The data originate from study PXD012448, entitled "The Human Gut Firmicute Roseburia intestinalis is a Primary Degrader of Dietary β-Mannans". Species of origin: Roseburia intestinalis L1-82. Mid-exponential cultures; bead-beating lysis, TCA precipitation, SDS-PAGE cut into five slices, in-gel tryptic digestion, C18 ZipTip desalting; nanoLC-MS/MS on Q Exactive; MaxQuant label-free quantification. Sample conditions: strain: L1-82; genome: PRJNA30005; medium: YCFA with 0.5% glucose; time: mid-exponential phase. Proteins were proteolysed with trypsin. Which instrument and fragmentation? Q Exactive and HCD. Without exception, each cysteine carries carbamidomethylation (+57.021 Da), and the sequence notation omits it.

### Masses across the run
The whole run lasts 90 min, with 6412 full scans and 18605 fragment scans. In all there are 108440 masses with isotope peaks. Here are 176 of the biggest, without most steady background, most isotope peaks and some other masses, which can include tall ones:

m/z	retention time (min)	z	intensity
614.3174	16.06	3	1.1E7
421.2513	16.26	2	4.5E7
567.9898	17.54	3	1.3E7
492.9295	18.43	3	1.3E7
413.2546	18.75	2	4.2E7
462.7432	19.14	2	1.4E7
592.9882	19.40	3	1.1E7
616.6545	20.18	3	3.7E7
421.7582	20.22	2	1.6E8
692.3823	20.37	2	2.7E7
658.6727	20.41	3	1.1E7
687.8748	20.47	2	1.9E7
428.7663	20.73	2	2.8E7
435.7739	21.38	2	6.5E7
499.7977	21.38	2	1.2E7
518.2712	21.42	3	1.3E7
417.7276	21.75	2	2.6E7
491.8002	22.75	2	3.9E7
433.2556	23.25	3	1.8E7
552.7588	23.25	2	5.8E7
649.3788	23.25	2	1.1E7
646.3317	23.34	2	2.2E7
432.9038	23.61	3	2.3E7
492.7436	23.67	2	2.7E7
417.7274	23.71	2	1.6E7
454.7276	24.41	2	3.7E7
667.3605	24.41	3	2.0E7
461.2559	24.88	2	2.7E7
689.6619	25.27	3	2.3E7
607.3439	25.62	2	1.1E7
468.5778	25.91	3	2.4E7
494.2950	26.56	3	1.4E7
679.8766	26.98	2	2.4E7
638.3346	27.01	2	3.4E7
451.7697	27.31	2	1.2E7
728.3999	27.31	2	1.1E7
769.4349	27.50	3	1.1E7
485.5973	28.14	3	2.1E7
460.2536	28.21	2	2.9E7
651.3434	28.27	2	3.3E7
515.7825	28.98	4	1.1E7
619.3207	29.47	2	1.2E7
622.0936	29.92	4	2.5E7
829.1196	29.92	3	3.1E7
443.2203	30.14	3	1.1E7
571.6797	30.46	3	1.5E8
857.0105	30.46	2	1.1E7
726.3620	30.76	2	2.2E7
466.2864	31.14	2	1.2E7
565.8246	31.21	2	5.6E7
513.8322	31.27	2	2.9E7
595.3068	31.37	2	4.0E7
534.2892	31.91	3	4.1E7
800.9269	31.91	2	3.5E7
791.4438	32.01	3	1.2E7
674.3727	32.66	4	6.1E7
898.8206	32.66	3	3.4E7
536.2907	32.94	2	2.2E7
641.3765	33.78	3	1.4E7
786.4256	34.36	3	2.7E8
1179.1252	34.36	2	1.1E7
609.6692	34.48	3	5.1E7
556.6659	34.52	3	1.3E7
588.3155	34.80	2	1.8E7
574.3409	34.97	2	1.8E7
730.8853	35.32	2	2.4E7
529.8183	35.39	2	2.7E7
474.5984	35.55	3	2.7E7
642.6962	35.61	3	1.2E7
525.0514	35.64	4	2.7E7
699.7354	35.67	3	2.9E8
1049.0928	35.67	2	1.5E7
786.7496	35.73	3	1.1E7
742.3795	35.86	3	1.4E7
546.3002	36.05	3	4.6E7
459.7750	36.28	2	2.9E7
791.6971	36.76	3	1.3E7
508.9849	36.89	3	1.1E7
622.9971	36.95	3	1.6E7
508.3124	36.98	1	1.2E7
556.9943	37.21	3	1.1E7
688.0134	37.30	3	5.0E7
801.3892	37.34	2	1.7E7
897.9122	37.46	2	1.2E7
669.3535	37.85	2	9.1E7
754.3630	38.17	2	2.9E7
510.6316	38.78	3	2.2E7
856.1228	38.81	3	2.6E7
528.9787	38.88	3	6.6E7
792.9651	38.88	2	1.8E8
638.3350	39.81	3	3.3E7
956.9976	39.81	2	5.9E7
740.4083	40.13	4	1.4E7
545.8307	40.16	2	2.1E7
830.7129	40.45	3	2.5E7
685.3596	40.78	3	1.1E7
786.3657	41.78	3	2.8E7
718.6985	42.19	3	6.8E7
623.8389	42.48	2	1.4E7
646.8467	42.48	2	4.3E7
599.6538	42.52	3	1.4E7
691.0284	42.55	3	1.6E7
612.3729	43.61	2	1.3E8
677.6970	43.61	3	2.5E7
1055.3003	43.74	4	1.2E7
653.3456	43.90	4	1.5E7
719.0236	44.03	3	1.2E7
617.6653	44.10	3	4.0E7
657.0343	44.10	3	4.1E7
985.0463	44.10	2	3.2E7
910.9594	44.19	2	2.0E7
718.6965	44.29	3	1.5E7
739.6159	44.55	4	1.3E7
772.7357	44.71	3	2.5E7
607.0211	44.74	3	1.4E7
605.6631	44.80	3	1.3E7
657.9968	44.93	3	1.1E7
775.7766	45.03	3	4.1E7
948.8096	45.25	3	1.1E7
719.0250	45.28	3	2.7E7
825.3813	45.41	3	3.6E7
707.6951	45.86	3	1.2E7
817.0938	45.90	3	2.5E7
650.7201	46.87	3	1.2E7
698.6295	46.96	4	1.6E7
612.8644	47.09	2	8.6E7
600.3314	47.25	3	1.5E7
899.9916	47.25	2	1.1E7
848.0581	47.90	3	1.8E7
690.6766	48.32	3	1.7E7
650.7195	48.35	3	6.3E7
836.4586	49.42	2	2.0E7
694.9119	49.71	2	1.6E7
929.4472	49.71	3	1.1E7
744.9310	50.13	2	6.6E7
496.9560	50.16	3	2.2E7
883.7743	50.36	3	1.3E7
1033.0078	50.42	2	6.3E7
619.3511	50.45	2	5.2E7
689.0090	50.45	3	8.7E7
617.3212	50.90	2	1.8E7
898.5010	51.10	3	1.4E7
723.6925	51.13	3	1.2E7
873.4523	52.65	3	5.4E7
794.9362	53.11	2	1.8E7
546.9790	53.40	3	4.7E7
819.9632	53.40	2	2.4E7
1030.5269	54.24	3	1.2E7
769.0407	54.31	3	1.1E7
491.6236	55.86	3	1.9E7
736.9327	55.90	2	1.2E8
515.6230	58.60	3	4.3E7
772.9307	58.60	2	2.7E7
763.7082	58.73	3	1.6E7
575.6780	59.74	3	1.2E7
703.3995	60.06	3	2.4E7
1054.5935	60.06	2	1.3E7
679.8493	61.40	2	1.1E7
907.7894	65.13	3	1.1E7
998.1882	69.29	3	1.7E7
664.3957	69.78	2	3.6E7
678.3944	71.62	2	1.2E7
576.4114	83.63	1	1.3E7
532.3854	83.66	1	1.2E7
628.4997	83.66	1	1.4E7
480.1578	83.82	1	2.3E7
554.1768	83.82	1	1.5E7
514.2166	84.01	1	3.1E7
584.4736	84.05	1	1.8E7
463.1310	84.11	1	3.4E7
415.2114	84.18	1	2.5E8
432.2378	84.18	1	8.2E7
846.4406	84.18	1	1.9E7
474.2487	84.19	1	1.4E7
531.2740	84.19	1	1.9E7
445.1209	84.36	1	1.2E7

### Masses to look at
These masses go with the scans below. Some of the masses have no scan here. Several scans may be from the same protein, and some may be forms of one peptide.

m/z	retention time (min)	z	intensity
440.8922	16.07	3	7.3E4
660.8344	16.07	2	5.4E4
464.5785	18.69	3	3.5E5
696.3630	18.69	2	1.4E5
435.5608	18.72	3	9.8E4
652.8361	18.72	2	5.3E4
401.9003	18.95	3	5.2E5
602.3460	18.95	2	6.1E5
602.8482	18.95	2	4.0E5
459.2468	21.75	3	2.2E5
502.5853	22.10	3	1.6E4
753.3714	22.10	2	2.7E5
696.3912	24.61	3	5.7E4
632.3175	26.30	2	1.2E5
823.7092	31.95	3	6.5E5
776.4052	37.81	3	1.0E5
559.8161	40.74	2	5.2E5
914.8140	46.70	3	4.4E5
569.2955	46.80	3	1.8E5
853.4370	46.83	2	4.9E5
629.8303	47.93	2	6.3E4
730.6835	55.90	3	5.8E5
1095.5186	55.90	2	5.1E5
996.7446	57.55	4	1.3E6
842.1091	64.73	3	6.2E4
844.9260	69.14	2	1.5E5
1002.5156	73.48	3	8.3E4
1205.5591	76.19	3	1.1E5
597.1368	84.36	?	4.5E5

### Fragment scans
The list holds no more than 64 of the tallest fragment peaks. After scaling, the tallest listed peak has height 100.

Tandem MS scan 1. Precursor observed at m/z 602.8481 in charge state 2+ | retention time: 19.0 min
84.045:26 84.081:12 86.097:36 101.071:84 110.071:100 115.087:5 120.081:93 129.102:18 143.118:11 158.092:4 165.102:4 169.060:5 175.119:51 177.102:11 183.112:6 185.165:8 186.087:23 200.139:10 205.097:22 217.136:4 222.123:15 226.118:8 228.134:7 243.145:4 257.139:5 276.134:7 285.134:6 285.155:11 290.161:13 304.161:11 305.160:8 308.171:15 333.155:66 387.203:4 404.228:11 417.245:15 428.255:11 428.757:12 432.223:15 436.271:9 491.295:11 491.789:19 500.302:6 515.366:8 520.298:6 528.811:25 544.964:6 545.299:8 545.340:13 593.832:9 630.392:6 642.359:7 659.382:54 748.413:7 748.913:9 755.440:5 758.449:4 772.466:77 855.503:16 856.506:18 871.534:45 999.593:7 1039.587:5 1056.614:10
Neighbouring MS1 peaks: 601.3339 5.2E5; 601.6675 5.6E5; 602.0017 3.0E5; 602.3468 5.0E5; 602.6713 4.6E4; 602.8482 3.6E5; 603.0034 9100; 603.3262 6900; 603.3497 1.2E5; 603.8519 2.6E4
Candidates:
1. FGQVINKLER with an M+1 precursor | 0.99
Matched peaks: {"immonium E-18": 84.045, "immonium K-17": 84.081, "immonium L/I": 86.097, "immonium Q": 101.071, "immonium F": 120.081, "y1-17": 158.092, "y1": 175.119, "a2": 177.102, "int(GQ)": 186.087, "int(QV-28)": 200.139, "b2": 205.097, "int(QV)": 228.134, "int(NK)": 243.145, "int(GQV)": 285.155, "y2": 304.161, "a3": 305.160, "b3": 333.155, "a4": 404.228, "y3": 417.245, "b4": 432.223, "y7^2+": 436.271, "y8-18^2+": 491.295, "y8-17^2+": 491.789, "y8^2+": 500.302, "y9-17^2+": 520.298, "y9^2+": 528.811, "y4": 545.340, "parent-17^2+": 593.832, "y5-17": 642.359, "y5": 659.382, "y6-17": 755.440, "y6": 772.466, "y7": 871.534, "y8": 999.593, "y9-17": 1039.587, "y9": 1056.614}

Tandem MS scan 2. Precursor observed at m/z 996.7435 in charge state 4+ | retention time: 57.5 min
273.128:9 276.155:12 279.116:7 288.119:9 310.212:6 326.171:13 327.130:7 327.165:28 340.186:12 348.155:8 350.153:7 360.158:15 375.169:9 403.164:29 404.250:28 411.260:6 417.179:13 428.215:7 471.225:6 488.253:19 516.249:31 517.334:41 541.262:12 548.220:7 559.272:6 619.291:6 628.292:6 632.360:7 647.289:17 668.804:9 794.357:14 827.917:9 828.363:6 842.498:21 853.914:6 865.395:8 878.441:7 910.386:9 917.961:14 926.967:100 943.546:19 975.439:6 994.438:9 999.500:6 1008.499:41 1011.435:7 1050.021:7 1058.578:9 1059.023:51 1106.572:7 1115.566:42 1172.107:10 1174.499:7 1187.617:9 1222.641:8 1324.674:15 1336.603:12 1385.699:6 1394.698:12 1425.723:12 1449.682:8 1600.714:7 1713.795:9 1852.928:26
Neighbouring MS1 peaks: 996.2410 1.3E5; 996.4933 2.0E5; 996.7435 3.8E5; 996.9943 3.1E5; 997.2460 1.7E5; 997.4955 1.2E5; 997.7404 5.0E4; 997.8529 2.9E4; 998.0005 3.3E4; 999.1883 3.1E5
Candidates: none found

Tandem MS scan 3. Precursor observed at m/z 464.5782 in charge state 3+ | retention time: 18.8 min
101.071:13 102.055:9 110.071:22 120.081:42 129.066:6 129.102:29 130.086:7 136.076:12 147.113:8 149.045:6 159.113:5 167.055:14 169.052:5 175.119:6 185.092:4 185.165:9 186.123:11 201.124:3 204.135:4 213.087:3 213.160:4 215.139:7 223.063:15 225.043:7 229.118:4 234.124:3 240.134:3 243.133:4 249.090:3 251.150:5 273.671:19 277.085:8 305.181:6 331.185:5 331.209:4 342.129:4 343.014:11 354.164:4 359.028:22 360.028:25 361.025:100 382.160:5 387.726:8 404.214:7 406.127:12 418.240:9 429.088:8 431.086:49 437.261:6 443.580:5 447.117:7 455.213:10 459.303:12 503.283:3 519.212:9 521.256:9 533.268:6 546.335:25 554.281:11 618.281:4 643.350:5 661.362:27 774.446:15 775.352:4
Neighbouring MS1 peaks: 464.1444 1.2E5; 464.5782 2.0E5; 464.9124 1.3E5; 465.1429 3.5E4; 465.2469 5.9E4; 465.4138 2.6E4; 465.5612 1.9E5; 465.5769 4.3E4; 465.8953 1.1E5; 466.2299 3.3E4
Candidates:
1. M[Oxidation]EELVLDSGVRK | 0.99
Matched peaks: {"immonium E": 102.055, "y1-18": 129.102, "y1-17": 130.086, "y1": 147.113, "b2-64": 213.087, "a2": 249.090, "y5^2+": 273.671, "b2": 277.085, "y6^2+": 331.185, "b3-64": 342.129, "y7^2+": 387.726, "b3": 406.127, "y8^2+": 437.261, "b4-64": 455.213, "y4": 459.303, "b4": 519.212, "y5": 546.335, "b5-64": 554.281, "b5": 618.281, "y6-18": 643.350, "y6": 661.362, "y7": 774.446}

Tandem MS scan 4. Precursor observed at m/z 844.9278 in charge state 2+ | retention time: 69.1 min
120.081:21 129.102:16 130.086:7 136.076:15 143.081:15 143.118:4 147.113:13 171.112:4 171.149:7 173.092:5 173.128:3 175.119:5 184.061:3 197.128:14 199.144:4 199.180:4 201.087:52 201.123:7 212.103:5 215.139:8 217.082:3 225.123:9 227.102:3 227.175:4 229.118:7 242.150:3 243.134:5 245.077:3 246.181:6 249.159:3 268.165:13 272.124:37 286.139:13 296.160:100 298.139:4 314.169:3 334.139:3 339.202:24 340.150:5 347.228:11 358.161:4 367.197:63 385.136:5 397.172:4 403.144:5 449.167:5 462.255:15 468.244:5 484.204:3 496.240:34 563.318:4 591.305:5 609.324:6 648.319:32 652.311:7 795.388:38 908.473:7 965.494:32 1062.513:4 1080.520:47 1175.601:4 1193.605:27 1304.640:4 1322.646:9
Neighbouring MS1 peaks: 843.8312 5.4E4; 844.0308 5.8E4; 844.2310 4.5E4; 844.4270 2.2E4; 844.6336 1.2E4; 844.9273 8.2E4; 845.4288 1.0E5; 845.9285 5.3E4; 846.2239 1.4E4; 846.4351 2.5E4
Candidates:
1. [Gln->pyro-Glu]-QIAAEIDGLFGEDTVK | 0.99
Matched peaks: {"immonium F": 120.081, "y1-18": 129.102, "y1-17": 130.086, "int(AA)": 143.081, "int(GL-28)": 143.118, "y1": 147.113, "int(GL)": 171.112, "int(AE-28)": 173.092, "int(TV-28)": 173.128, "a2": 197.128, "int(AE)": 201.087, "int(TV)": 201.123, "int(EI-28)": 215.139, "int(DT)": 217.082, "b2": 225.123, "int(ID)": 229.118, "int(EI)": 243.134, "int(ED)": 245.077, "y2": 246.181, "a3": 268.165, "int(AAE)": 272.124, "int(IDG)": 286.139, "b3": 296.160, "int(AEI)": 314.169, "int(FGE)": 334.139, "a4": 339.202, "int(EID-18)": 340.150, "y3": 347.228, "int(EID)": 358.161, "b4": 367.197, "int(GEDT)": 403.144, "int(FGED)": 449.167, "y4": 462.255, "a5": 468.244, "b5": 496.240, "b6": 609.324, "y6": 648.319, "y7": 795.388, "y8": 908.473, "y9": 965.494, "y10-18": 1062.513, "y10": 1080.520, "y11-18": 1175.601, "y11": 1193.605, "y12-18": 1304.640, "y12": 1322.646}

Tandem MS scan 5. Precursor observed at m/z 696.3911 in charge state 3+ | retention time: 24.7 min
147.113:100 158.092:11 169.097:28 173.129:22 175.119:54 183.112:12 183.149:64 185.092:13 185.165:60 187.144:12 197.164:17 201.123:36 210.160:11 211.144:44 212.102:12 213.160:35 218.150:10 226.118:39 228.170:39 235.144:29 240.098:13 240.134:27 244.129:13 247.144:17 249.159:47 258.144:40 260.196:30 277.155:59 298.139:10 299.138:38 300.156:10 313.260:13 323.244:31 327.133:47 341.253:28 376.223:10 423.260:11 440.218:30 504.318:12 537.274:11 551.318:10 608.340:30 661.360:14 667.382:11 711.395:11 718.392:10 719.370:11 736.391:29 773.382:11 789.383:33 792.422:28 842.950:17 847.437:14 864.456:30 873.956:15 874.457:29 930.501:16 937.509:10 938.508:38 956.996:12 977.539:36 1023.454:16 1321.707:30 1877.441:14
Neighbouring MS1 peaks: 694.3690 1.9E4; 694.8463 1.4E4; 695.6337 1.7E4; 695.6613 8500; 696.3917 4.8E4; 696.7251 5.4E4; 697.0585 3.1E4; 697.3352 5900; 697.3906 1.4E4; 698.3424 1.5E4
Candidates:
1. KVIYYVTDKLQQGQYIK | 0.98
Matched peaks: {"y1": 147.113, "b2-18": 210.160, "b2-17": 211.144, "b2": 228.170, "y2": 260.196, "a3": 313.260, "b3-18": 323.244, "b3": 341.253, "int(VIY)": 376.223, "y3": 423.260, "int(IYY)": 440.218, "b4": 504.318, "y4": 551.318, "y5": 608.340, "y11^2+": 661.360, "b5": 667.382, "y6-17": 719.370, "y6": 736.391, "y13^2+": 792.422, "y7-17": 847.437, "y7": 864.456, "y14^2+": 873.956, "y14^2+ M+1": 874.457, "y15^2+": 930.501, "y8": 977.539, "y11": 1321.707}

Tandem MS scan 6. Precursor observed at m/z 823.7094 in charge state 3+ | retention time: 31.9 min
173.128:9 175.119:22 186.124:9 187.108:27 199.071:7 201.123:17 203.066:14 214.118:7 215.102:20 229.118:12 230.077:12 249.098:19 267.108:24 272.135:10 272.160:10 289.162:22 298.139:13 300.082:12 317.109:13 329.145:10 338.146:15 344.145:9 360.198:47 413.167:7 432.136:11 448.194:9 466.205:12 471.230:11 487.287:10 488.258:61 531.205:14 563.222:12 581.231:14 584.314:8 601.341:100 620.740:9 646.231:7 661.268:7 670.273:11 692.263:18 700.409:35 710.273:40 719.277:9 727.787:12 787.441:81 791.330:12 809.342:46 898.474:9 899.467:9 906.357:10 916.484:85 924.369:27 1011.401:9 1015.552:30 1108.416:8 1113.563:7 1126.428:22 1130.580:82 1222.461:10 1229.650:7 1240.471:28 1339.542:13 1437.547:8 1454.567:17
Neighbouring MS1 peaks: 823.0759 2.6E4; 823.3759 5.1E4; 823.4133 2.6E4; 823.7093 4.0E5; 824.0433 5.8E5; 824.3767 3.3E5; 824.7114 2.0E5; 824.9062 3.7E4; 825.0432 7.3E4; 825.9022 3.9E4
Candidates:
1. EHAQDEVDSDNVDVESVLQANR | 0.99
Matched peaks: {"y1": 175.119, "int(NV-28)": 186.124, "int(SV)": 187.108, "int(EV-28)": 201.123, "int(DS)": 203.066, "int(NV)": 214.118, "int(VD)": 215.102, "int(EV)": 229.118, "int(DN)": 230.077, "b2-18": 249.098, "b2": 267.108, "y2-17": 272.135, "y2": 289.162, "int(SDN)": 317.109, "int(DNV)": 329.145, "b3": 338.146, "int(DEV)": 344.145, "y3": 360.198, "int(DSDN)": 432.136, "b4-18": 448.194, "b4": 466.205, "y4-17": 471.230, "y4": 488.258, "b5-18": 563.222, "b5": 581.231, "y5-17": 584.314, "y5": 601.341, "b11^2+": 620.740, "b12-18^2+": 661.268, "b12^2+": 670.273, "b6-18": 692.263, "y6": 700.409, "b6": 710.273, "b13-17^2+": 719.277, "b13^2+": 727.787, "y7": 787.441, "b7-18": 791.330, "b7": 809.342, "y8-18": 898.474, "b8-18": 906.357, "y8": 916.484, "b8": 924.369, "b9": 1011.401, "y9": 1015.552, "b10-18": 1108.416, "y10-17": 1113.563, "b10": 1126.428, "y10": 1130.580, "b11-18": 1222.461, "y11": 1229.650, "b11": 1240.471, "b12": 1339.542, "b13-17": 1437.547, "b13": 1454.567}

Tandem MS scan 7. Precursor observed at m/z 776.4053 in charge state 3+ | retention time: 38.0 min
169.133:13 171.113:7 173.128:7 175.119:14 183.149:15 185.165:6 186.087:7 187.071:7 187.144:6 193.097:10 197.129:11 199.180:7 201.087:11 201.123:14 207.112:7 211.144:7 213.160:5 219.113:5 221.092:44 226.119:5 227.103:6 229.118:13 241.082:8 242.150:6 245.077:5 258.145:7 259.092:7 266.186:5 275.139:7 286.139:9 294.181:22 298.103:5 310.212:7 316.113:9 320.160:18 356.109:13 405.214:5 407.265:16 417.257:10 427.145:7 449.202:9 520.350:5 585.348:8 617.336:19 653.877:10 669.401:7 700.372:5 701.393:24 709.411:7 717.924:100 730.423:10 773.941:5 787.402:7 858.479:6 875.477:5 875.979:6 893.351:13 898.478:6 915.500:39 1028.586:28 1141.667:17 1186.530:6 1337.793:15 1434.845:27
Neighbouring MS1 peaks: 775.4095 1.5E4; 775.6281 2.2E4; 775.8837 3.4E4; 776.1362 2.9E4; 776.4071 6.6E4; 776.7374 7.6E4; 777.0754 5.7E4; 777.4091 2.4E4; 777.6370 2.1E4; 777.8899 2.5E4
Candidates:
1. YGVEEDAEPPVILGQIAENRK | 0.99
Matched peaks: {"int(PV-28)": 169.133, "int(LG)": 171.113, "int(VI-28)": 185.165, "int(GQ)": 186.087, "int(DA)": 187.071, "a2": 193.097, "int(PV)": 197.129, "int(AE)": 201.087, "int(VE-28)": 201.123, "int(VI)": 213.160, "b2": 221.092, "int(EP)": 227.103, "int(VE)": 229.118, "int(EE-18)": 241.082, "int(QI)": 242.150, "int(ED)": 245.077, "int(EE)": 259.092, "int(GVE)": 286.139, "int(PPV)": 294.181, "int(EDA-18)": 298.103, "int(PVI)": 310.212, "int(EDA)": 316.113, "b3": 320.160, "int(PPVI)": 407.265, "y3": 417.257, "b4": 449.202, "int(PPVIL)": 520.350, "y5": 617.336, "y12^2+": 669.401, "y13-17^2+": 709.411, "y13^2+": 717.924, "y6": 730.423, "y7": 858.479, "y16^2+": 875.477, "y16^2+ M+1": 875.979, "b8": 893.351, "y8-17": 898.478, "y8": 915.500, "y9": 1028.586, "y10": 1141.667, "b11": 1186.530, "y12": 1337.793, "y13": 1434.845}

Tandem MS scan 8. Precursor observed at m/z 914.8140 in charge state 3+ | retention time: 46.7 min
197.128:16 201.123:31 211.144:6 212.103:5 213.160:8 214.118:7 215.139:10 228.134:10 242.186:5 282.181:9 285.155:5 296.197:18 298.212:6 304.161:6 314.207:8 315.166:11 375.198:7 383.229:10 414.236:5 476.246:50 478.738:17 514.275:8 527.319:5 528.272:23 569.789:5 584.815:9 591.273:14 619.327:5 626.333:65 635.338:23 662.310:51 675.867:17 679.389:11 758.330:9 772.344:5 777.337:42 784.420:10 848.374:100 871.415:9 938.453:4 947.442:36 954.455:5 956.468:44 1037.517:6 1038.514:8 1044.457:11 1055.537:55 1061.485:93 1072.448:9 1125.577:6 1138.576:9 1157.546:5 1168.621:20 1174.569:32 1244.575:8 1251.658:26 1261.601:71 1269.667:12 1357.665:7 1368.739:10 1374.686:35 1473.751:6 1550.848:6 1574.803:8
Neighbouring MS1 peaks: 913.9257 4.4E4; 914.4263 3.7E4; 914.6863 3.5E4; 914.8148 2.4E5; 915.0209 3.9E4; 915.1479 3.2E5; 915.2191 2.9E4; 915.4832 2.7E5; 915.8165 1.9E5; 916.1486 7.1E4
Candidates:
1. IAIKNEDGDVITVLSINVADADTAER | 0.99
Matched peaks: {"int(IT-18)": 197.128, "int(TV)": 201.123, "int(VI)": 213.160, "int(NV)": 214.118, "int(IT)": 215.139, "int(IN)": 228.134, "int(IK)": 242.186, "int(NVA)": 285.155, "int(VIT-18)": 296.197, "b3": 298.212, "y2": 304.161, "int(VIT)": 314.207, "int(SIN)": 315.166, "y3": 375.198, "int(SINV)": 414.236, "y4": 476.246, "b9^2+": 478.738, "b10^2+": 528.272, "b11^2+": 584.815, "y5": 591.273, "b12-18^2+": 626.333, "b12^2+": 635.338, "y6": 662.310, "b13-18^2+": 675.867, "y7": 777.337, "b7": 784.420, "y8": 848.374, "b9-18": 938.453, "y9": 947.442, "b9": 956.468, "y20^2+": 1037.517, "b10-17": 1038.514, "y10-17": 1044.457, "b10": 1055.537, "y10": 1061.485, "b22-17^2+": 1125.577, "y11-17": 1157.546, "b11": 1168.621, "y11": 1174.569, "y12-17": 1244.575, "b12-18": 1251.658, "y12": 1261.601, "b12": 1269.667, "y13-17": 1357.665, "b13": 1368.739, "y13": 1374.686, "y14": 1473.751, "b15-18": 1550.848, "y15": 1574.803}

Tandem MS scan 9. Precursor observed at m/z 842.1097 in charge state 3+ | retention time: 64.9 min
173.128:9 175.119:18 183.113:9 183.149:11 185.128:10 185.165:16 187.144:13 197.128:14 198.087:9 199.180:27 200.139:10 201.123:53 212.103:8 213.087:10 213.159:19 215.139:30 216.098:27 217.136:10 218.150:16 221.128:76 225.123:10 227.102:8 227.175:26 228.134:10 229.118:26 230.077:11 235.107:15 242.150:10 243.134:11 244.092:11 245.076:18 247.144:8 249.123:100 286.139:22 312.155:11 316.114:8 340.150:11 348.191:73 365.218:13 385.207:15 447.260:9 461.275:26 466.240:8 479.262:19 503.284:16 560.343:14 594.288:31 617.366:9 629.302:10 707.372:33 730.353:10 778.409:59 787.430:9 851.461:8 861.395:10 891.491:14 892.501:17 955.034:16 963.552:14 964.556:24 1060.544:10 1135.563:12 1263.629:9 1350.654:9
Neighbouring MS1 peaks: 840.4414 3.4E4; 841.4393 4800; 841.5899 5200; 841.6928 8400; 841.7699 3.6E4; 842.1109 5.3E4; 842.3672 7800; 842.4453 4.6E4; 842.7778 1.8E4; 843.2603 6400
Candidates:
1. TFVIVGIDITNSGADEIAIDNFAK with an M+1 precursor | 0.98
Matched peaks: {"y3^2+": 183.113, "int(IA)": 185.128, "int(VI-28)": 185.165, "int(IT-28)": 187.144, "int(IT-18)": 197.128, "int(TN-18)": 198.087, "y2-18": 200.139, "y2-17": 201.123, "int(VI)": 213.159, "int(IT)": 215.139, "int(TN)": 216.098, "y2": 218.150, "a2": 221.128, "int(EI-18)": 225.123, "int(ID)": 229.118, "int(DN)": 230.077, "int(EI)": 243.134, "int(GAD)": 244.092, "int(DE)": 245.076, "int(FV)": 247.144, "b2": 249.123, "int(GID)": 286.139, "int(ADE)": 316.114, "b3": 348.191, "y3": 365.218, "int(VGID)": 385.207, "b4": 461.275, "y4": 479.262, "b5": 560.343, "y5": 594.288, "b6": 617.366, "y6": 707.372, "y7": 778.409, "y8": 891.491, "y8 M+1": 892.501, "y10": 1135.563, "y12": 1263.629, "y13": 1350.654}

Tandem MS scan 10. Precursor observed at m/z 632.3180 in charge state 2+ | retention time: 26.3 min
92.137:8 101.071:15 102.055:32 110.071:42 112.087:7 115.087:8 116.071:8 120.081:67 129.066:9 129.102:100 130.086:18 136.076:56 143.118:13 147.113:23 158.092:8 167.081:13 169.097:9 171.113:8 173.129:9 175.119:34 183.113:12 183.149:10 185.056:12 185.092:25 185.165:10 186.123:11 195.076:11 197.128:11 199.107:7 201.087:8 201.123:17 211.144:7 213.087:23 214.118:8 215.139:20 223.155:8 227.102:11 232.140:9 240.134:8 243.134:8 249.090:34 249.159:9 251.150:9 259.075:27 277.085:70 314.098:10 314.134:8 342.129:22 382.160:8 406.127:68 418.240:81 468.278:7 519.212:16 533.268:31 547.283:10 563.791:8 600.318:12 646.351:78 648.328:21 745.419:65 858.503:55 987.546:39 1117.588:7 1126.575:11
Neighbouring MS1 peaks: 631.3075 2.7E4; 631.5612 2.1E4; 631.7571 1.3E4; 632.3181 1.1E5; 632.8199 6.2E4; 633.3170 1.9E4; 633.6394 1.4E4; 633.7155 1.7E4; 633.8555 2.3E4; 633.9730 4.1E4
Against scan 3, the neutral mass is about 128.09 Da lighter. Shared peaks include scan 3's b2, b3 and b4. Shifted by that mass: that scan's y5 to 418.240 (y4 here), y6 to 533.268 (y5 here), y7 to 646.351 (y6 here).
Candidates:
1. M[Oxidation]EELVLDSGVR | 0.99
Matched peaks: {"immonium E": 102.055, "immonium R-17": 112.087, "y1-17": 158.092, "y1": 175.119, "b2-64": 213.087, "int(EL-28)": 215.139, "int(EL)": 243.134, "a2": 249.090, "b2-18": 259.075, "b2": 277.085, "b3-64": 342.129, "b3": 406.127, "y4": 418.240, "b4": 519.212, "y5": 533.268, "parent-64^2+": 600.318, "y6": 646.351, "y7": 745.419, "y8": 858.503, "y9": 987.546}

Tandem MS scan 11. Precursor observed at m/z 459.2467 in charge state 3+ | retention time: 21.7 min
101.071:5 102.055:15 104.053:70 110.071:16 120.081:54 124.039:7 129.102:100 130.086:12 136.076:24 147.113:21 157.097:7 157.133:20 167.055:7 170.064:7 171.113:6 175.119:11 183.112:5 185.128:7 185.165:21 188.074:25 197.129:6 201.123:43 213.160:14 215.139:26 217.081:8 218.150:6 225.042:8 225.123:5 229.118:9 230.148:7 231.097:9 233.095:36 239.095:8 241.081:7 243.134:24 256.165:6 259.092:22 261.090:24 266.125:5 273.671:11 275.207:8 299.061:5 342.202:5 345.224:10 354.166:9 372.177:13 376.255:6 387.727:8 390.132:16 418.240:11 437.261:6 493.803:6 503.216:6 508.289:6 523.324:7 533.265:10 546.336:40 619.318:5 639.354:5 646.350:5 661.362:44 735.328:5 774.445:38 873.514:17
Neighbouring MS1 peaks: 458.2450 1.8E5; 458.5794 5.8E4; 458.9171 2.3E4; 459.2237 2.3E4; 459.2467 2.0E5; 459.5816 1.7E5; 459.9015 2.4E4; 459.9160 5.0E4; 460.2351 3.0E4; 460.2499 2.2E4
Relative to scan 3, this peptide measures about 15.99 Da lighter. Recurring here: scan 3's y1, y5, y5^2+, y6, y7, y7^2+ and y8^2+. Shifted by that mass: that scan's b2 to 261.090, b3 to 390.132, b4 to 503.216.
Candidates:
1. MEELVLDSGVRK | 0.99
Matched peaks: {"immonium E": 102.055, "immonium M": 104.053, "y1-18": 129.102, "y1-17": 130.086, "y1": 147.113, "a2": 233.095, "b2": 261.090, "y5^2+": 273.671, "int(ELV)": 342.202, "int(EEL-18)": 354.166, "int(EEL)": 372.177, "y7^2+": 387.727, "b3": 390.132, "y8^2+": 437.261, "y9^2+": 493.803, "b4": 503.216, "y5": 546.336, "y6": 661.362, "y7": 774.445, "y8": 873.514}

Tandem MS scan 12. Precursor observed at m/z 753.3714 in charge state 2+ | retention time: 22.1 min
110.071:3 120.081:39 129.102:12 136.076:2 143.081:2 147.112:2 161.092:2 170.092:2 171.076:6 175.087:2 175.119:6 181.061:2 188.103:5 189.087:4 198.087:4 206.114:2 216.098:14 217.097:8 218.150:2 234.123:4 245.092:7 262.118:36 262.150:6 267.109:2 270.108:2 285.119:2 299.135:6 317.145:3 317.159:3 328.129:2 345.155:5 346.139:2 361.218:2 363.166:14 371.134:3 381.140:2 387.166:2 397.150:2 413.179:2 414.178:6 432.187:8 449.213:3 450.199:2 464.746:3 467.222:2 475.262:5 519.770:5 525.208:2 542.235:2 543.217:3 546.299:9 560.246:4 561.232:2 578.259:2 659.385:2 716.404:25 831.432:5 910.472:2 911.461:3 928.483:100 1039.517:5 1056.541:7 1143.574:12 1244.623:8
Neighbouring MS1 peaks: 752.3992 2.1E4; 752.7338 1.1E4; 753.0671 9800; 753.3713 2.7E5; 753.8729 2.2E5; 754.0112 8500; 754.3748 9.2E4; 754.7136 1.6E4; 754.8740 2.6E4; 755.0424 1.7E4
Candidates:
1. FNTSQPDGLANVSR | 0.99
Matched peaks: {"immonium F": 120.081, "int(TS-28)": 161.092, "int(TS-18)": 171.076, "y1": 175.119, "int(NT-28)": 188.103, "int(TS)": 189.087, "int(NT-18)": 198.087, "int(NT)": 216.098, "a2": 234.123, "b2-17": 245.092, "b2": 262.118, "y2": 262.150, "int(PDG)": 270.108, "int(TSQ-18)": 299.135, "int(TSQ)": 317.145, "b3-18": 345.155, "b3-17": 346.139, "y3": 361.218, "b3": 363.166, "b4-18": 432.187, "b4": 450.199, "y9^2+": 464.746, "y4": 475.262, "y10-18^2+": 519.770, "y5": 546.299, "b5-18": 560.246, "b5-17": 561.232, "b5": 578.259, "y6": 659.385, "y7": 716.404, "y8": 831.432, "y9-18": 910.472, "y9-17": 911.461, "y9": 928.483, "y10-17": 1039.517, "y10": 1056.541, "y11": 1143.574, "y12": 1244.623}

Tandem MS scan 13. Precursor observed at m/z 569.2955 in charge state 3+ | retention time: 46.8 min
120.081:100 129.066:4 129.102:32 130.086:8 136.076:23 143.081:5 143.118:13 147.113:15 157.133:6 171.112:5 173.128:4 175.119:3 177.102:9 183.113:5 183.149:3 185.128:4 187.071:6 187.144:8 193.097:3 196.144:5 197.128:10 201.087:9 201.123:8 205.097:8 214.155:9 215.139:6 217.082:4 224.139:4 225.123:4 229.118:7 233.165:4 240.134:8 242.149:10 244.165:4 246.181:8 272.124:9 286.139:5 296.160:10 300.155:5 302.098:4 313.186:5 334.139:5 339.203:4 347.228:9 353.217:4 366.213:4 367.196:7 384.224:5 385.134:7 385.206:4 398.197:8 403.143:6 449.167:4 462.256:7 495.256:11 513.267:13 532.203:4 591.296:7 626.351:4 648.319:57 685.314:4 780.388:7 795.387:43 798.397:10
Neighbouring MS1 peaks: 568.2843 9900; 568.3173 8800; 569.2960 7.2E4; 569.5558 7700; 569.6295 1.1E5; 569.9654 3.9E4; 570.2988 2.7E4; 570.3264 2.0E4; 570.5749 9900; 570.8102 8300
Relative to scan 4, this peptide measures about 17.02 Da heavier. Recurring here: that scan's y1, y2, y3, y4, y6 and y7. Moved by the same mass: scan 4's b2 to 242.149, b3 to 313.186, b4 to 384.224, b5 to 513.267, b6 to 626.351.
Candidates:
1. QIAAEIDGLFGEDTVK | 0.99
Matched peaks: {"immonium F": 120.081, "y1-18": 129.102, "y1-17": 130.086, "int(AA)": 143.081, "int(GL-28)": 143.118, "y1": 147.113, "int(IA-28)": 157.133, "int(GL)": 171.112, "int(TV-28)": 173.128, "int(FG-28)": 177.102, "int(TV-18)": 183.113, "int(IA)": 185.128, "int(GE)": 187.071, "int(AE)": 201.087, "int(TV)": 201.123, "int(FG)": 205.097, "a2": 214.155, "int(DT)": 217.082, "b2-18": 224.139, "b2-17": 225.123, "int(ID)": 229.118, "b2": 242.149, "y2": 246.181, "int(AAE)": 272.124, "int(IDG)": 286.139, "b3-17": 296.160, "int(GED)": 302.098, "b3": 313.186, "int(FGE)": 334.139, "y3": 347.228, "b4-18": 366.213, "b4-17": 367.196, "b4": 384.224, "int(IAAE)": 385.206, "y7^2+": 398.197, "int(GEDT)": 403.143, "int(FGED)": 449.167, "y4": 462.256, "b5-18": 495.256, "b5": 513.267, "y5": 591.296, "b6": 626.351, "y6": 648.319, "b8-18": 780.388, "y7": 795.387, "b8": 798.397}

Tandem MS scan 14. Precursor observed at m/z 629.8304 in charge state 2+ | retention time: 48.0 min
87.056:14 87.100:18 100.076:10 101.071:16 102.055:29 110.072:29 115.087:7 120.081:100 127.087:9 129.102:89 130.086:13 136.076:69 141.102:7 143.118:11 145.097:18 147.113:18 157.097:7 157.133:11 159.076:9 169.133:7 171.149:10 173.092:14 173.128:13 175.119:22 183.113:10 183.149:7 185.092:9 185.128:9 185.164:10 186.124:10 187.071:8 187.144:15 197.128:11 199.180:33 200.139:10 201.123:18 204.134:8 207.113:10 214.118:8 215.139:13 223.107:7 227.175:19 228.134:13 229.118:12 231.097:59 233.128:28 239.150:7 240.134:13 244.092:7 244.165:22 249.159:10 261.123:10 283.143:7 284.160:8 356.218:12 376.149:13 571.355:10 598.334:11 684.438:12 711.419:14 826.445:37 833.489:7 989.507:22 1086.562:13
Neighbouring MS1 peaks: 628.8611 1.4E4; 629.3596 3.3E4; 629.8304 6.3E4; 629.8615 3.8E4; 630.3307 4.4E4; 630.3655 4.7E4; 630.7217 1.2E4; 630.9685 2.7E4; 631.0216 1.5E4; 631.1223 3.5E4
Candidates:
1. ATPYDLFYLR | 0.99
Matched peaks: {"immonium F": 120.081, "immonium Y": 136.076, "a2": 145.097, "b2": 173.092, "y1": 175.119, "int(PYD)": 376.149, "y4": 598.334, "y5": 711.419, "y6": 826.445, "y7": 989.507, "y8": 1086.562}

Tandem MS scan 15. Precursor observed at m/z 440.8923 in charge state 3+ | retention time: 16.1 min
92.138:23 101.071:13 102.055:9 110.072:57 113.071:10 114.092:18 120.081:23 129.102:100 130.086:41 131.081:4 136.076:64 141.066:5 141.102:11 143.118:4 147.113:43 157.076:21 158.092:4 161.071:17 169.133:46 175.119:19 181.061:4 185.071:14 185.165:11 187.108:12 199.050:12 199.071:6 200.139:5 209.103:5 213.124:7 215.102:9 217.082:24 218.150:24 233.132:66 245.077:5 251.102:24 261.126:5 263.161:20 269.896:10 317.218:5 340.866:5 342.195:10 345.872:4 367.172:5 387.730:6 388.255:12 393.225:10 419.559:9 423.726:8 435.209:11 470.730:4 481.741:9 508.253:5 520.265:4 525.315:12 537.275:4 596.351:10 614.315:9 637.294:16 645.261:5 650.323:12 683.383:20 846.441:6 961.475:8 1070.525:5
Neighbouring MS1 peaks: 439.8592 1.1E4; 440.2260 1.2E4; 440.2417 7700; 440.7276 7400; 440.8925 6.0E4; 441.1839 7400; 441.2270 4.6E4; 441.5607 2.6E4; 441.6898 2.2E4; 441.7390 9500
Candidates:
1. M[Oxidation]IVDYSAHAVAK | 0.99
Matched peaks: {"immonium H": 110.072, "y1-18": 129.102, "y1-17": 130.086, "immonium Y": 136.076, "y1": 147.113, "int(VD-28)": 187.108, "y2-18": 200.139, "int(AH)": 209.103, "int(VD)": 215.102, "y2": 218.150, "a2": 233.132, "int(YS)": 251.102, "b2": 261.126, "y5^2+": 263.161, "y3": 317.218, "y7^2+": 342.195, "int(SAHA)": 367.172, "y4": 388.255, "parent-64^3+": 419.559, "y8^2+": 423.726, "y5": 525.315, "y6": 596.351, "y7": 683.383, "y8": 846.441, "y9": 961.475}

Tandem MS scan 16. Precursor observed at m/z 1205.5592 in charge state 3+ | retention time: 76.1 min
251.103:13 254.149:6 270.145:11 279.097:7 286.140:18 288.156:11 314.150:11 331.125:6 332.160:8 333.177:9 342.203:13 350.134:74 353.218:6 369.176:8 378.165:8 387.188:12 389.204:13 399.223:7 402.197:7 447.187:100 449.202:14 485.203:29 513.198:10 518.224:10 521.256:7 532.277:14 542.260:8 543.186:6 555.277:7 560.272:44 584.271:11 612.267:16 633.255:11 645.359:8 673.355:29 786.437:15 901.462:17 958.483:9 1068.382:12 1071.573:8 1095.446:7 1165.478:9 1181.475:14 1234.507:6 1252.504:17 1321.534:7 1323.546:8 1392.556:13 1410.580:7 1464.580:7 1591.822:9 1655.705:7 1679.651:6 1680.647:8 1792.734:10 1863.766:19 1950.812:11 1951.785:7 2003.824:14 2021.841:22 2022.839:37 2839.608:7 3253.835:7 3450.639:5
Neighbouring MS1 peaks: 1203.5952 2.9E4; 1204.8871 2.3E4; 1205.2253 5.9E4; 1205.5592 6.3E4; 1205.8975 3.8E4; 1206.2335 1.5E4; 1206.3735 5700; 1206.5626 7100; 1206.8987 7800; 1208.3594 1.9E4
Candidates: not identified

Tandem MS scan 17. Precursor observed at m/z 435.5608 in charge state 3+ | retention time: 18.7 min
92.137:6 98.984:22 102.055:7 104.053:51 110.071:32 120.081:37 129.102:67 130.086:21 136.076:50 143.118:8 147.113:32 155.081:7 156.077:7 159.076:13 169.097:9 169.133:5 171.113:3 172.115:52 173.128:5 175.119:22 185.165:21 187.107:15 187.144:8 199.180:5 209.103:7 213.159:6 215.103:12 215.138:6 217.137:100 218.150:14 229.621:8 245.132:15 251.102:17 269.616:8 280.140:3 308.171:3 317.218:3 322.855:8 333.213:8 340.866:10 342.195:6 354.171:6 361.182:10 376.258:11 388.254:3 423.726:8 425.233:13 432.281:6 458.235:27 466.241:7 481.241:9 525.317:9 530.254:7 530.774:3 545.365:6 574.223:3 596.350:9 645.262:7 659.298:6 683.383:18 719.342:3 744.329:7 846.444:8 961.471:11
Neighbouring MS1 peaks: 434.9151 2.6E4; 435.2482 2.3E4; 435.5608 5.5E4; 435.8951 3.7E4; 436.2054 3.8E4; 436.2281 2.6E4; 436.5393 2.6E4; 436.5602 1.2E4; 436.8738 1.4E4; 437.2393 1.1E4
Against scan 15, this peptide measures about 15.99 Da lighter. Recurring here: that scan's y4, y5, y6, y7, y7^2+, y8, y8^2+ and y9. Shifted by that mass: scan 15's b2 to 245.132.
Candidates:
1. MIVDYSAHAVAK | 0.99
Matched peaks: {"immonium M": 104.053, "immonium H": 110.071, "y1-18": 129.102, "y1-17": 130.086, "immonium Y": 136.076, "int(AV-28)": 143.118, "y1": 147.113, "int(SA)": 159.076, "int(AV)": 171.113, "int(IV-28)": 185.165, "int(VD-28)": 187.107, "int(AH)": 209.103, "int(IV)": 213.159, "int(VD)": 215.103, "a2": 217.137, "y2": 218.150, "b2": 245.132, "int(YS)": 251.102, "int(AHA)": 280.140, "int(HAV)": 308.171, "y3": 317.218, "y7^2+": 342.195, "y4": 388.254, "y8^2+": 423.726, "y9^2+": 481.241, "y5": 525.317, "y10^2+": 530.774, "y6": 596.350, "y7": 683.383, "y8": 846.444, "y9": 961.471}

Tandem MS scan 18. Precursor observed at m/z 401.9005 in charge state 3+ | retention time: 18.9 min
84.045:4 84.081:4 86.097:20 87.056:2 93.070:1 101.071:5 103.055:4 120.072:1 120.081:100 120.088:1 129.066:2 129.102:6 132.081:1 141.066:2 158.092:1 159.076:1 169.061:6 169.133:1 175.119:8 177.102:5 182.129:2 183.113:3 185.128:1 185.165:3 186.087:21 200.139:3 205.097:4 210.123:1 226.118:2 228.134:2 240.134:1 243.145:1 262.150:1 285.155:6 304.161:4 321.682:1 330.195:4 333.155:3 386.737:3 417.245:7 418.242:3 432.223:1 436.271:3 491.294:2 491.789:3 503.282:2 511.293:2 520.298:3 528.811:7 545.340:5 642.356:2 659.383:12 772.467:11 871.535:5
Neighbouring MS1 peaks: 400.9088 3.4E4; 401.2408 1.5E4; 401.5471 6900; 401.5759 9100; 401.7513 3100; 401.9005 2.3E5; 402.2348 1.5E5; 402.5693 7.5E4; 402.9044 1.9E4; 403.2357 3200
Candidates:
1. FGQVINKLER | 0.99
Matched peaks: {"immonium E-18": 84.045, "immonium K-17": 84.081, "immonium L/I": 86.097, "immonium N": 87.056, "immonium Q": 101.071, "immonium F": 120.081, "y1-17": 158.092, "y1": 175.119, "a2": 177.102, "int(GQ)": 186.087, "int(QV-28)": 200.139, "b2": 205.097, "int(QV)": 228.134, "int(NK)": 243.145, "int(GQV)": 285.155, "y2": 304.161, "y5-17^2+": 321.682, "y5^2+": 330.195, "b3": 333.155, "y6^2+": 386.737, "y3": 417.245, "b4": 432.223, "y7^2+": 436.271, "y8-18^2+": 491.294, "y8-17^2+": 491.789, "y9-17^2+": 520.298, "y9^2+": 528.811, "y4": 545.340, "y5-17": 642.356, "y5": 659.383, "y6": 772.467, "y7": 871.535}

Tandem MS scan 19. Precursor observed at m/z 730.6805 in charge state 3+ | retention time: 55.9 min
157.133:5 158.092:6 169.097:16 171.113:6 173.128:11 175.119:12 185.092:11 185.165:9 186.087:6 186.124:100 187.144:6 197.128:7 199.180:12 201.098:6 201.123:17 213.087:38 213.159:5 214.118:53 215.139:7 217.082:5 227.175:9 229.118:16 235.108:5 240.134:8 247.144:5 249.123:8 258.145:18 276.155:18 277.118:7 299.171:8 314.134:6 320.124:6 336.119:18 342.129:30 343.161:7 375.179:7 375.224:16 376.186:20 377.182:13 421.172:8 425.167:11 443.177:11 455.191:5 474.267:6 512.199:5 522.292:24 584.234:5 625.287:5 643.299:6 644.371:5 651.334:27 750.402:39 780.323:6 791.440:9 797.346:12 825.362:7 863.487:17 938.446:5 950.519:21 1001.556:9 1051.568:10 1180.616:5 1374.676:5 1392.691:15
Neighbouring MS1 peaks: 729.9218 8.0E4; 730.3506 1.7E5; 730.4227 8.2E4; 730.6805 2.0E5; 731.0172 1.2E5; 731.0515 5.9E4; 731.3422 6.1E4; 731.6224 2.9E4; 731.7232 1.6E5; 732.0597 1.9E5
Candidates:
1. NVYGDFTPDETSLVEFVEK with an M+1 precursor | 0.99
Matched peaks: {"int(SL-28)": 173.128, "int(PD-28)": 185.092, "int(LV-28)": 185.165, "a2": 186.124, "int(SL)": 201.123, "int(PD)": 213.087, "int(LV)": 213.159, "b2": 214.118, "int(VE)": 229.118, "int(FV)": 247.144, "int(FT)": 249.123, "y2-18": 258.145, "y2": 276.155, "int(EF)": 277.118, "int(TPD)": 314.134, "int(GDF)": 320.124, "int(YGD)": 336.119, "int(PDE)": 342.129, "y3": 375.224, "int(VEF)": 376.186, "b3": 377.182, "int(GDFT)": 421.172, "int(TPDE)": 443.177, "y4": 522.292, "y5": 651.334, "y6": 750.402, "b7-17": 780.323, "b7": 797.346, "y7": 863.487, "y8": 950.519, "y9": 1051.568, "y10": 1180.616, "y12-18": 1374.676, "y12": 1392.691}

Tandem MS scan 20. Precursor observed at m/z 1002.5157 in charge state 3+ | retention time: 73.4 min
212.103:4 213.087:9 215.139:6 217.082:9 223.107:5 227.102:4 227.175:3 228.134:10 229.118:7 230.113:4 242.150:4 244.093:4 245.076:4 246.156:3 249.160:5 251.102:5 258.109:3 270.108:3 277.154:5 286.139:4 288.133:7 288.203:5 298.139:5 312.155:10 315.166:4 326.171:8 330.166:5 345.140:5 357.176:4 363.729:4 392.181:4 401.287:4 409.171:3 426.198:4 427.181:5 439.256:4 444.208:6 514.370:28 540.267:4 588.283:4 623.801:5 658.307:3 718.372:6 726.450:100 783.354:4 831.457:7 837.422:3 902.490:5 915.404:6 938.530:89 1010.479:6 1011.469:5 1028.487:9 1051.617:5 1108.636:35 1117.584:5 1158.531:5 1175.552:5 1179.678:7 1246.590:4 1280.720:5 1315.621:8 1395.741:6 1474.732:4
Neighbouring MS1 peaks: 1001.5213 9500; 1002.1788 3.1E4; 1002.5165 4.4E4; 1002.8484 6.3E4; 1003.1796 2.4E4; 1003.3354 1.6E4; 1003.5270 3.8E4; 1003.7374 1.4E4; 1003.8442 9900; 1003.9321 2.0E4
Candidates:
1. QVSELNEDLFASYLDTAGIPDPDLLIR with an M+1 precursor | 0.99
Matched peaks: {"int(TAG-18)": 212.103, "int(PD)": 213.087, "int(SE)": 217.082, "int(SY-28)": 223.107, "int(LL)": 227.175, "b2": 228.134, "int(DL)": 229.118, "int(TAG)": 230.113, "int(AGI)": 242.150, "int(NE)": 244.093, "int(ED)": 245.076, "int(YL-28)": 249.160, "int(SY)": 251.102, "int(YL)": 277.154, "y2": 288.203, "b3-17": 298.139, "int(SEL-18)": 312.155, "b3": 315.166, "int(IPD)": 326.171, "int(SEL)": 330.166, "int(DTAG)": 345.140, "int(ELN)": 357.176, "y6^2+": 363.729, "int(YLD)": 392.181, "y3": 401.287, "b4-18": 426.198, "b4-17": 427.181, "int(PDLL)": 439.256, "b4": 444.208, "y4": 514.370, "b5-17": 540.267, "y6": 726.450, "b7-17": 783.354, "b8": 915.404, "y8": 938.530, "b9-18": 1010.479, "b9-17": 1011.469, "b9": 1028.487, "y9": 1051.617, "y10": 1108.636, "b10-17": 1158.531, "b10": 1175.552, "y11": 1179.678, "b11": 1246.590, "y12": 1280.720, "b12-18": 1315.621, "y13": 1395.741}

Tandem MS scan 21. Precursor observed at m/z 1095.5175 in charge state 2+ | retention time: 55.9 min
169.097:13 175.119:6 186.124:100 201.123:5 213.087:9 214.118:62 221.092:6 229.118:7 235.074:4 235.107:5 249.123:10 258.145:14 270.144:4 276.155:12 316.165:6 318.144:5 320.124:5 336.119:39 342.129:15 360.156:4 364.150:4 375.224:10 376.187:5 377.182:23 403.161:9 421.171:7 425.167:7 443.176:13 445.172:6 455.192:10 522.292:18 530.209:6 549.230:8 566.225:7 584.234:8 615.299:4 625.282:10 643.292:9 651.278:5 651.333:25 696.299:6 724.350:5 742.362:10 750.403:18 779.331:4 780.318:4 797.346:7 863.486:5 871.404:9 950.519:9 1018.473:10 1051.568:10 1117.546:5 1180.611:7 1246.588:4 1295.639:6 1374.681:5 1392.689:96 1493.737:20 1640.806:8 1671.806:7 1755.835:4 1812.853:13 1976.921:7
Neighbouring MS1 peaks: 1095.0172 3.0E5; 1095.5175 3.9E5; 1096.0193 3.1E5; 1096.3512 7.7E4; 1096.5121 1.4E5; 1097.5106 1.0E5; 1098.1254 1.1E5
Candidates:
1. NVYGDFTPDETSLVEFVEK with an M+1 precursor | 0.99
Matched peaks: {"a2": 186.124, "int(SL)": 201.123, "int(PD)": 213.087, "b2": 214.118, "int(YG)": 221.092, "int(VE)": 229.118, "int(FT)": 249.123, "y2-18": 258.145, "y2": 276.155, "int(GDF)": 320.124, "int(YGD)": 336.119, "int(PDE)": 342.129, "b3-17": 360.156, "int(DFT)": 364.150, "y3": 375.224, "int(VEF)": 376.187, "b3": 377.182, "int(GDFT)": 421.171, "int(TPDE)": 443.176, "y4": 522.292, "int(PDETS)": 530.209, "b5": 549.230, "int(PDETSL)": 643.292, "y5": 651.333, "b6": 696.299, "y6": 750.403, "b7-18": 779.331, "b7-17": 780.318, "b7": 797.346, "y7": 863.486, "y8": 950.519, "y9": 1051.568, "y10": 1180.611, "y11": 1295.639, "y12-18": 1374.681, "y12": 1392.689, "y13": 1493.737, "y14": 1640.806, "y15": 1755.835, "y16": 1812.853}

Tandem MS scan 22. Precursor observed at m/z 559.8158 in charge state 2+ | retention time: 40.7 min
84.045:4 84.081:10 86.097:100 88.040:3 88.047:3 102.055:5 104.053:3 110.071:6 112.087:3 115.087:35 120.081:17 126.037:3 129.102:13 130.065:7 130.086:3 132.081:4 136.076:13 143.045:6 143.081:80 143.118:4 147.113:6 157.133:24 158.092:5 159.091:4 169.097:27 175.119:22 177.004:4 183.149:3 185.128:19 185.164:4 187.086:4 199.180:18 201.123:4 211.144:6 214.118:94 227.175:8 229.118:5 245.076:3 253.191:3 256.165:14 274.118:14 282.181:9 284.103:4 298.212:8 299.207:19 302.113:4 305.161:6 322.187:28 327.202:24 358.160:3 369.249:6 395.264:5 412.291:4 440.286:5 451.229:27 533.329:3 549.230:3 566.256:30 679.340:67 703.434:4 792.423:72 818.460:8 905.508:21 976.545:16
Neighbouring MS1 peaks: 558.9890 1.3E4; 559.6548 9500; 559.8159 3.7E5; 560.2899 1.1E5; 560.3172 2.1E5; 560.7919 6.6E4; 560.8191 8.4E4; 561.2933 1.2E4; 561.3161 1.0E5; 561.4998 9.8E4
Candidates:
1. AAALLIDEFR | 0.99
Matched peaks: {"immonium E-18": 84.045, "immonium L/I": 86.097, "immonium D": 88.040, "immonium E": 102.055, "immonium R-17": 112.087, "a2": 115.087, "immonium F": 120.081, "b2": 143.081, "int(AL-28)": 157.133, "y1-17": 158.092, "y1": 175.119, "int(AL)": 185.128, "int(LL-28)": 199.180, "int(ID-28)": 201.123, "b3": 214.118, "int(LL)": 227.175, "int(ID)": 229.118, "int(DE)": 245.076, "int(AAL)": 256.165, "int(ALL)": 298.212, "a4": 299.207, "y2-17": 305.161, "y2": 322.187, "b4": 327.202, "int(IDE)": 358.160, "int(AALL)": 369.249, "a5": 412.291, "b5": 440.286, "y3": 451.229, "y4-17": 549.230, "y4": 566.256, "y5": 679.340, "y6": 792.423, "y7": 905.508, "y8": 976.545}

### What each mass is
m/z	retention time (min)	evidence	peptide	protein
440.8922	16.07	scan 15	M[Oxidation]IVDYSAHAVAK	DUF4352 domain-containing protein (C7G6W0)
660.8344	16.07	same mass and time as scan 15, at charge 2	M[Oxidation]IVDYSAHAVAK	DUF4352 domain-containing protein (C7G6W0)
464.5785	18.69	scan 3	M[Oxidation]EELVLDSGVRK	Tail assembly chaperone (C7GBZ8)
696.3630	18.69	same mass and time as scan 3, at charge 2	M[Oxidation]EELVLDSGVRK	Tail assembly chaperone (C7GBZ8)
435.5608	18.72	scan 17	MIVDYSAHAVAK	DUF4352 domain-containing protein (C7G6W0)
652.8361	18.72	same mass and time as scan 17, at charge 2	MIVDYSAHAVAK	DUF4352 domain-containing protein (C7G6W0)
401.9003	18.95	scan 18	FGQVINKLER	Tail assembly chaperone (C7GBZ8)
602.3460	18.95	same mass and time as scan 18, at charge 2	FGQVINKLER	Tail assembly chaperone (C7GBZ8)
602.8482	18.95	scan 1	FGQVINKLER with an M+1 precursor	Tail assembly chaperone (C7GBZ8)
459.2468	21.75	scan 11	MEELVLDSGVRK	Tail assembly chaperone (C7GBZ8)
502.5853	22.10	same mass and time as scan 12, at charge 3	FNTSQPDGLANVSR	DUF4352 domain-containing protein (C7G6W0)
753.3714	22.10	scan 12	FNTSQPDGLANVSR	DUF4352 domain-containing protein (C7G6W0)
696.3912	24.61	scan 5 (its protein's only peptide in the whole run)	KVIYYVTDKLQQGQYIK	htpG (rests on one peptide)
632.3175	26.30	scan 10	M[Oxidation]EELVLDSGVR	Tail assembly chaperone (C7GBZ8)
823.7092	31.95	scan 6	EHAQDEVDSDNVDVESVLQANR	Tail assembly chaperone (C7GBZ8)
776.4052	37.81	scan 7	YGVEEDAEPPVILGQIAENRK	ylqF
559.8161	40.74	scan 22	AAALLIDEFR	ylqF
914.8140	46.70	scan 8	IAIKNEDGDVITVLSINVADADTAER	Tail assembly chaperone (C7GBZ8)
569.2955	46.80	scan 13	QIAAEIDGLFGEDTVK	Tail assembly chaperone (C7GBZ8)
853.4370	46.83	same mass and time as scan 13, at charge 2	QIAAEIDGLFGEDTVK	Tail assembly chaperone (C7GBZ8)
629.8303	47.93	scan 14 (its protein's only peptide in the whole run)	ATPYDLFYLR	ribA (rests on one peptide)
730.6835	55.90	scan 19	NVYGDFTPDETSLVEFVEK with an M+1 precursor	Tail assembly chaperone (C7GBZ8)
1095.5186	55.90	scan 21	NVYGDFTPDETSLVEFVEK with an M+1 precursor	Tail assembly chaperone (C7GBZ8)
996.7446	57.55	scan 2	unknown	-
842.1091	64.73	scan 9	TFVIVGIDITNSGADEIAIDNFAK with an M+1 precursor	DUF4352 domain-containing protein (C7G6W0)
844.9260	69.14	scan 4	[Gln->pyro-Glu]-QIAAEIDGLFGEDTVK	Tail assembly chaperone (C7GBZ8)
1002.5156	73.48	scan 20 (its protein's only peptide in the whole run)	QVSELNEDLFASYLDTAGIPDPDLLIR with an M+1 precursor	uppS (rests on one peptide)
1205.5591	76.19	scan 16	unknown	-
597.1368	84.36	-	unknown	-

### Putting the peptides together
- Scans 1, 3, 4, 6, 8, 10, 11, 13, 18, 19 and 21: 7 peptides of Tail assembly chaperone (RIL182_02237, C7GBZ8). These scans cover residues 1-48, 63-84 and 92-126 of its 155 residues.
- Scans 7 and 22: 2 peptides of Ribosome biogenesis GTPase A (ylqF, C7GGG2). These scans cover residues 229-249 and 262-271 of its 291 residues.
- Scans 9, 12, 15 and 17: 3 peptides of DUF4352 domain-containing protein (ROSINTL182_05627, C7G6W0). These scans cover residues 57-82 and 164-187 of its 258 residues.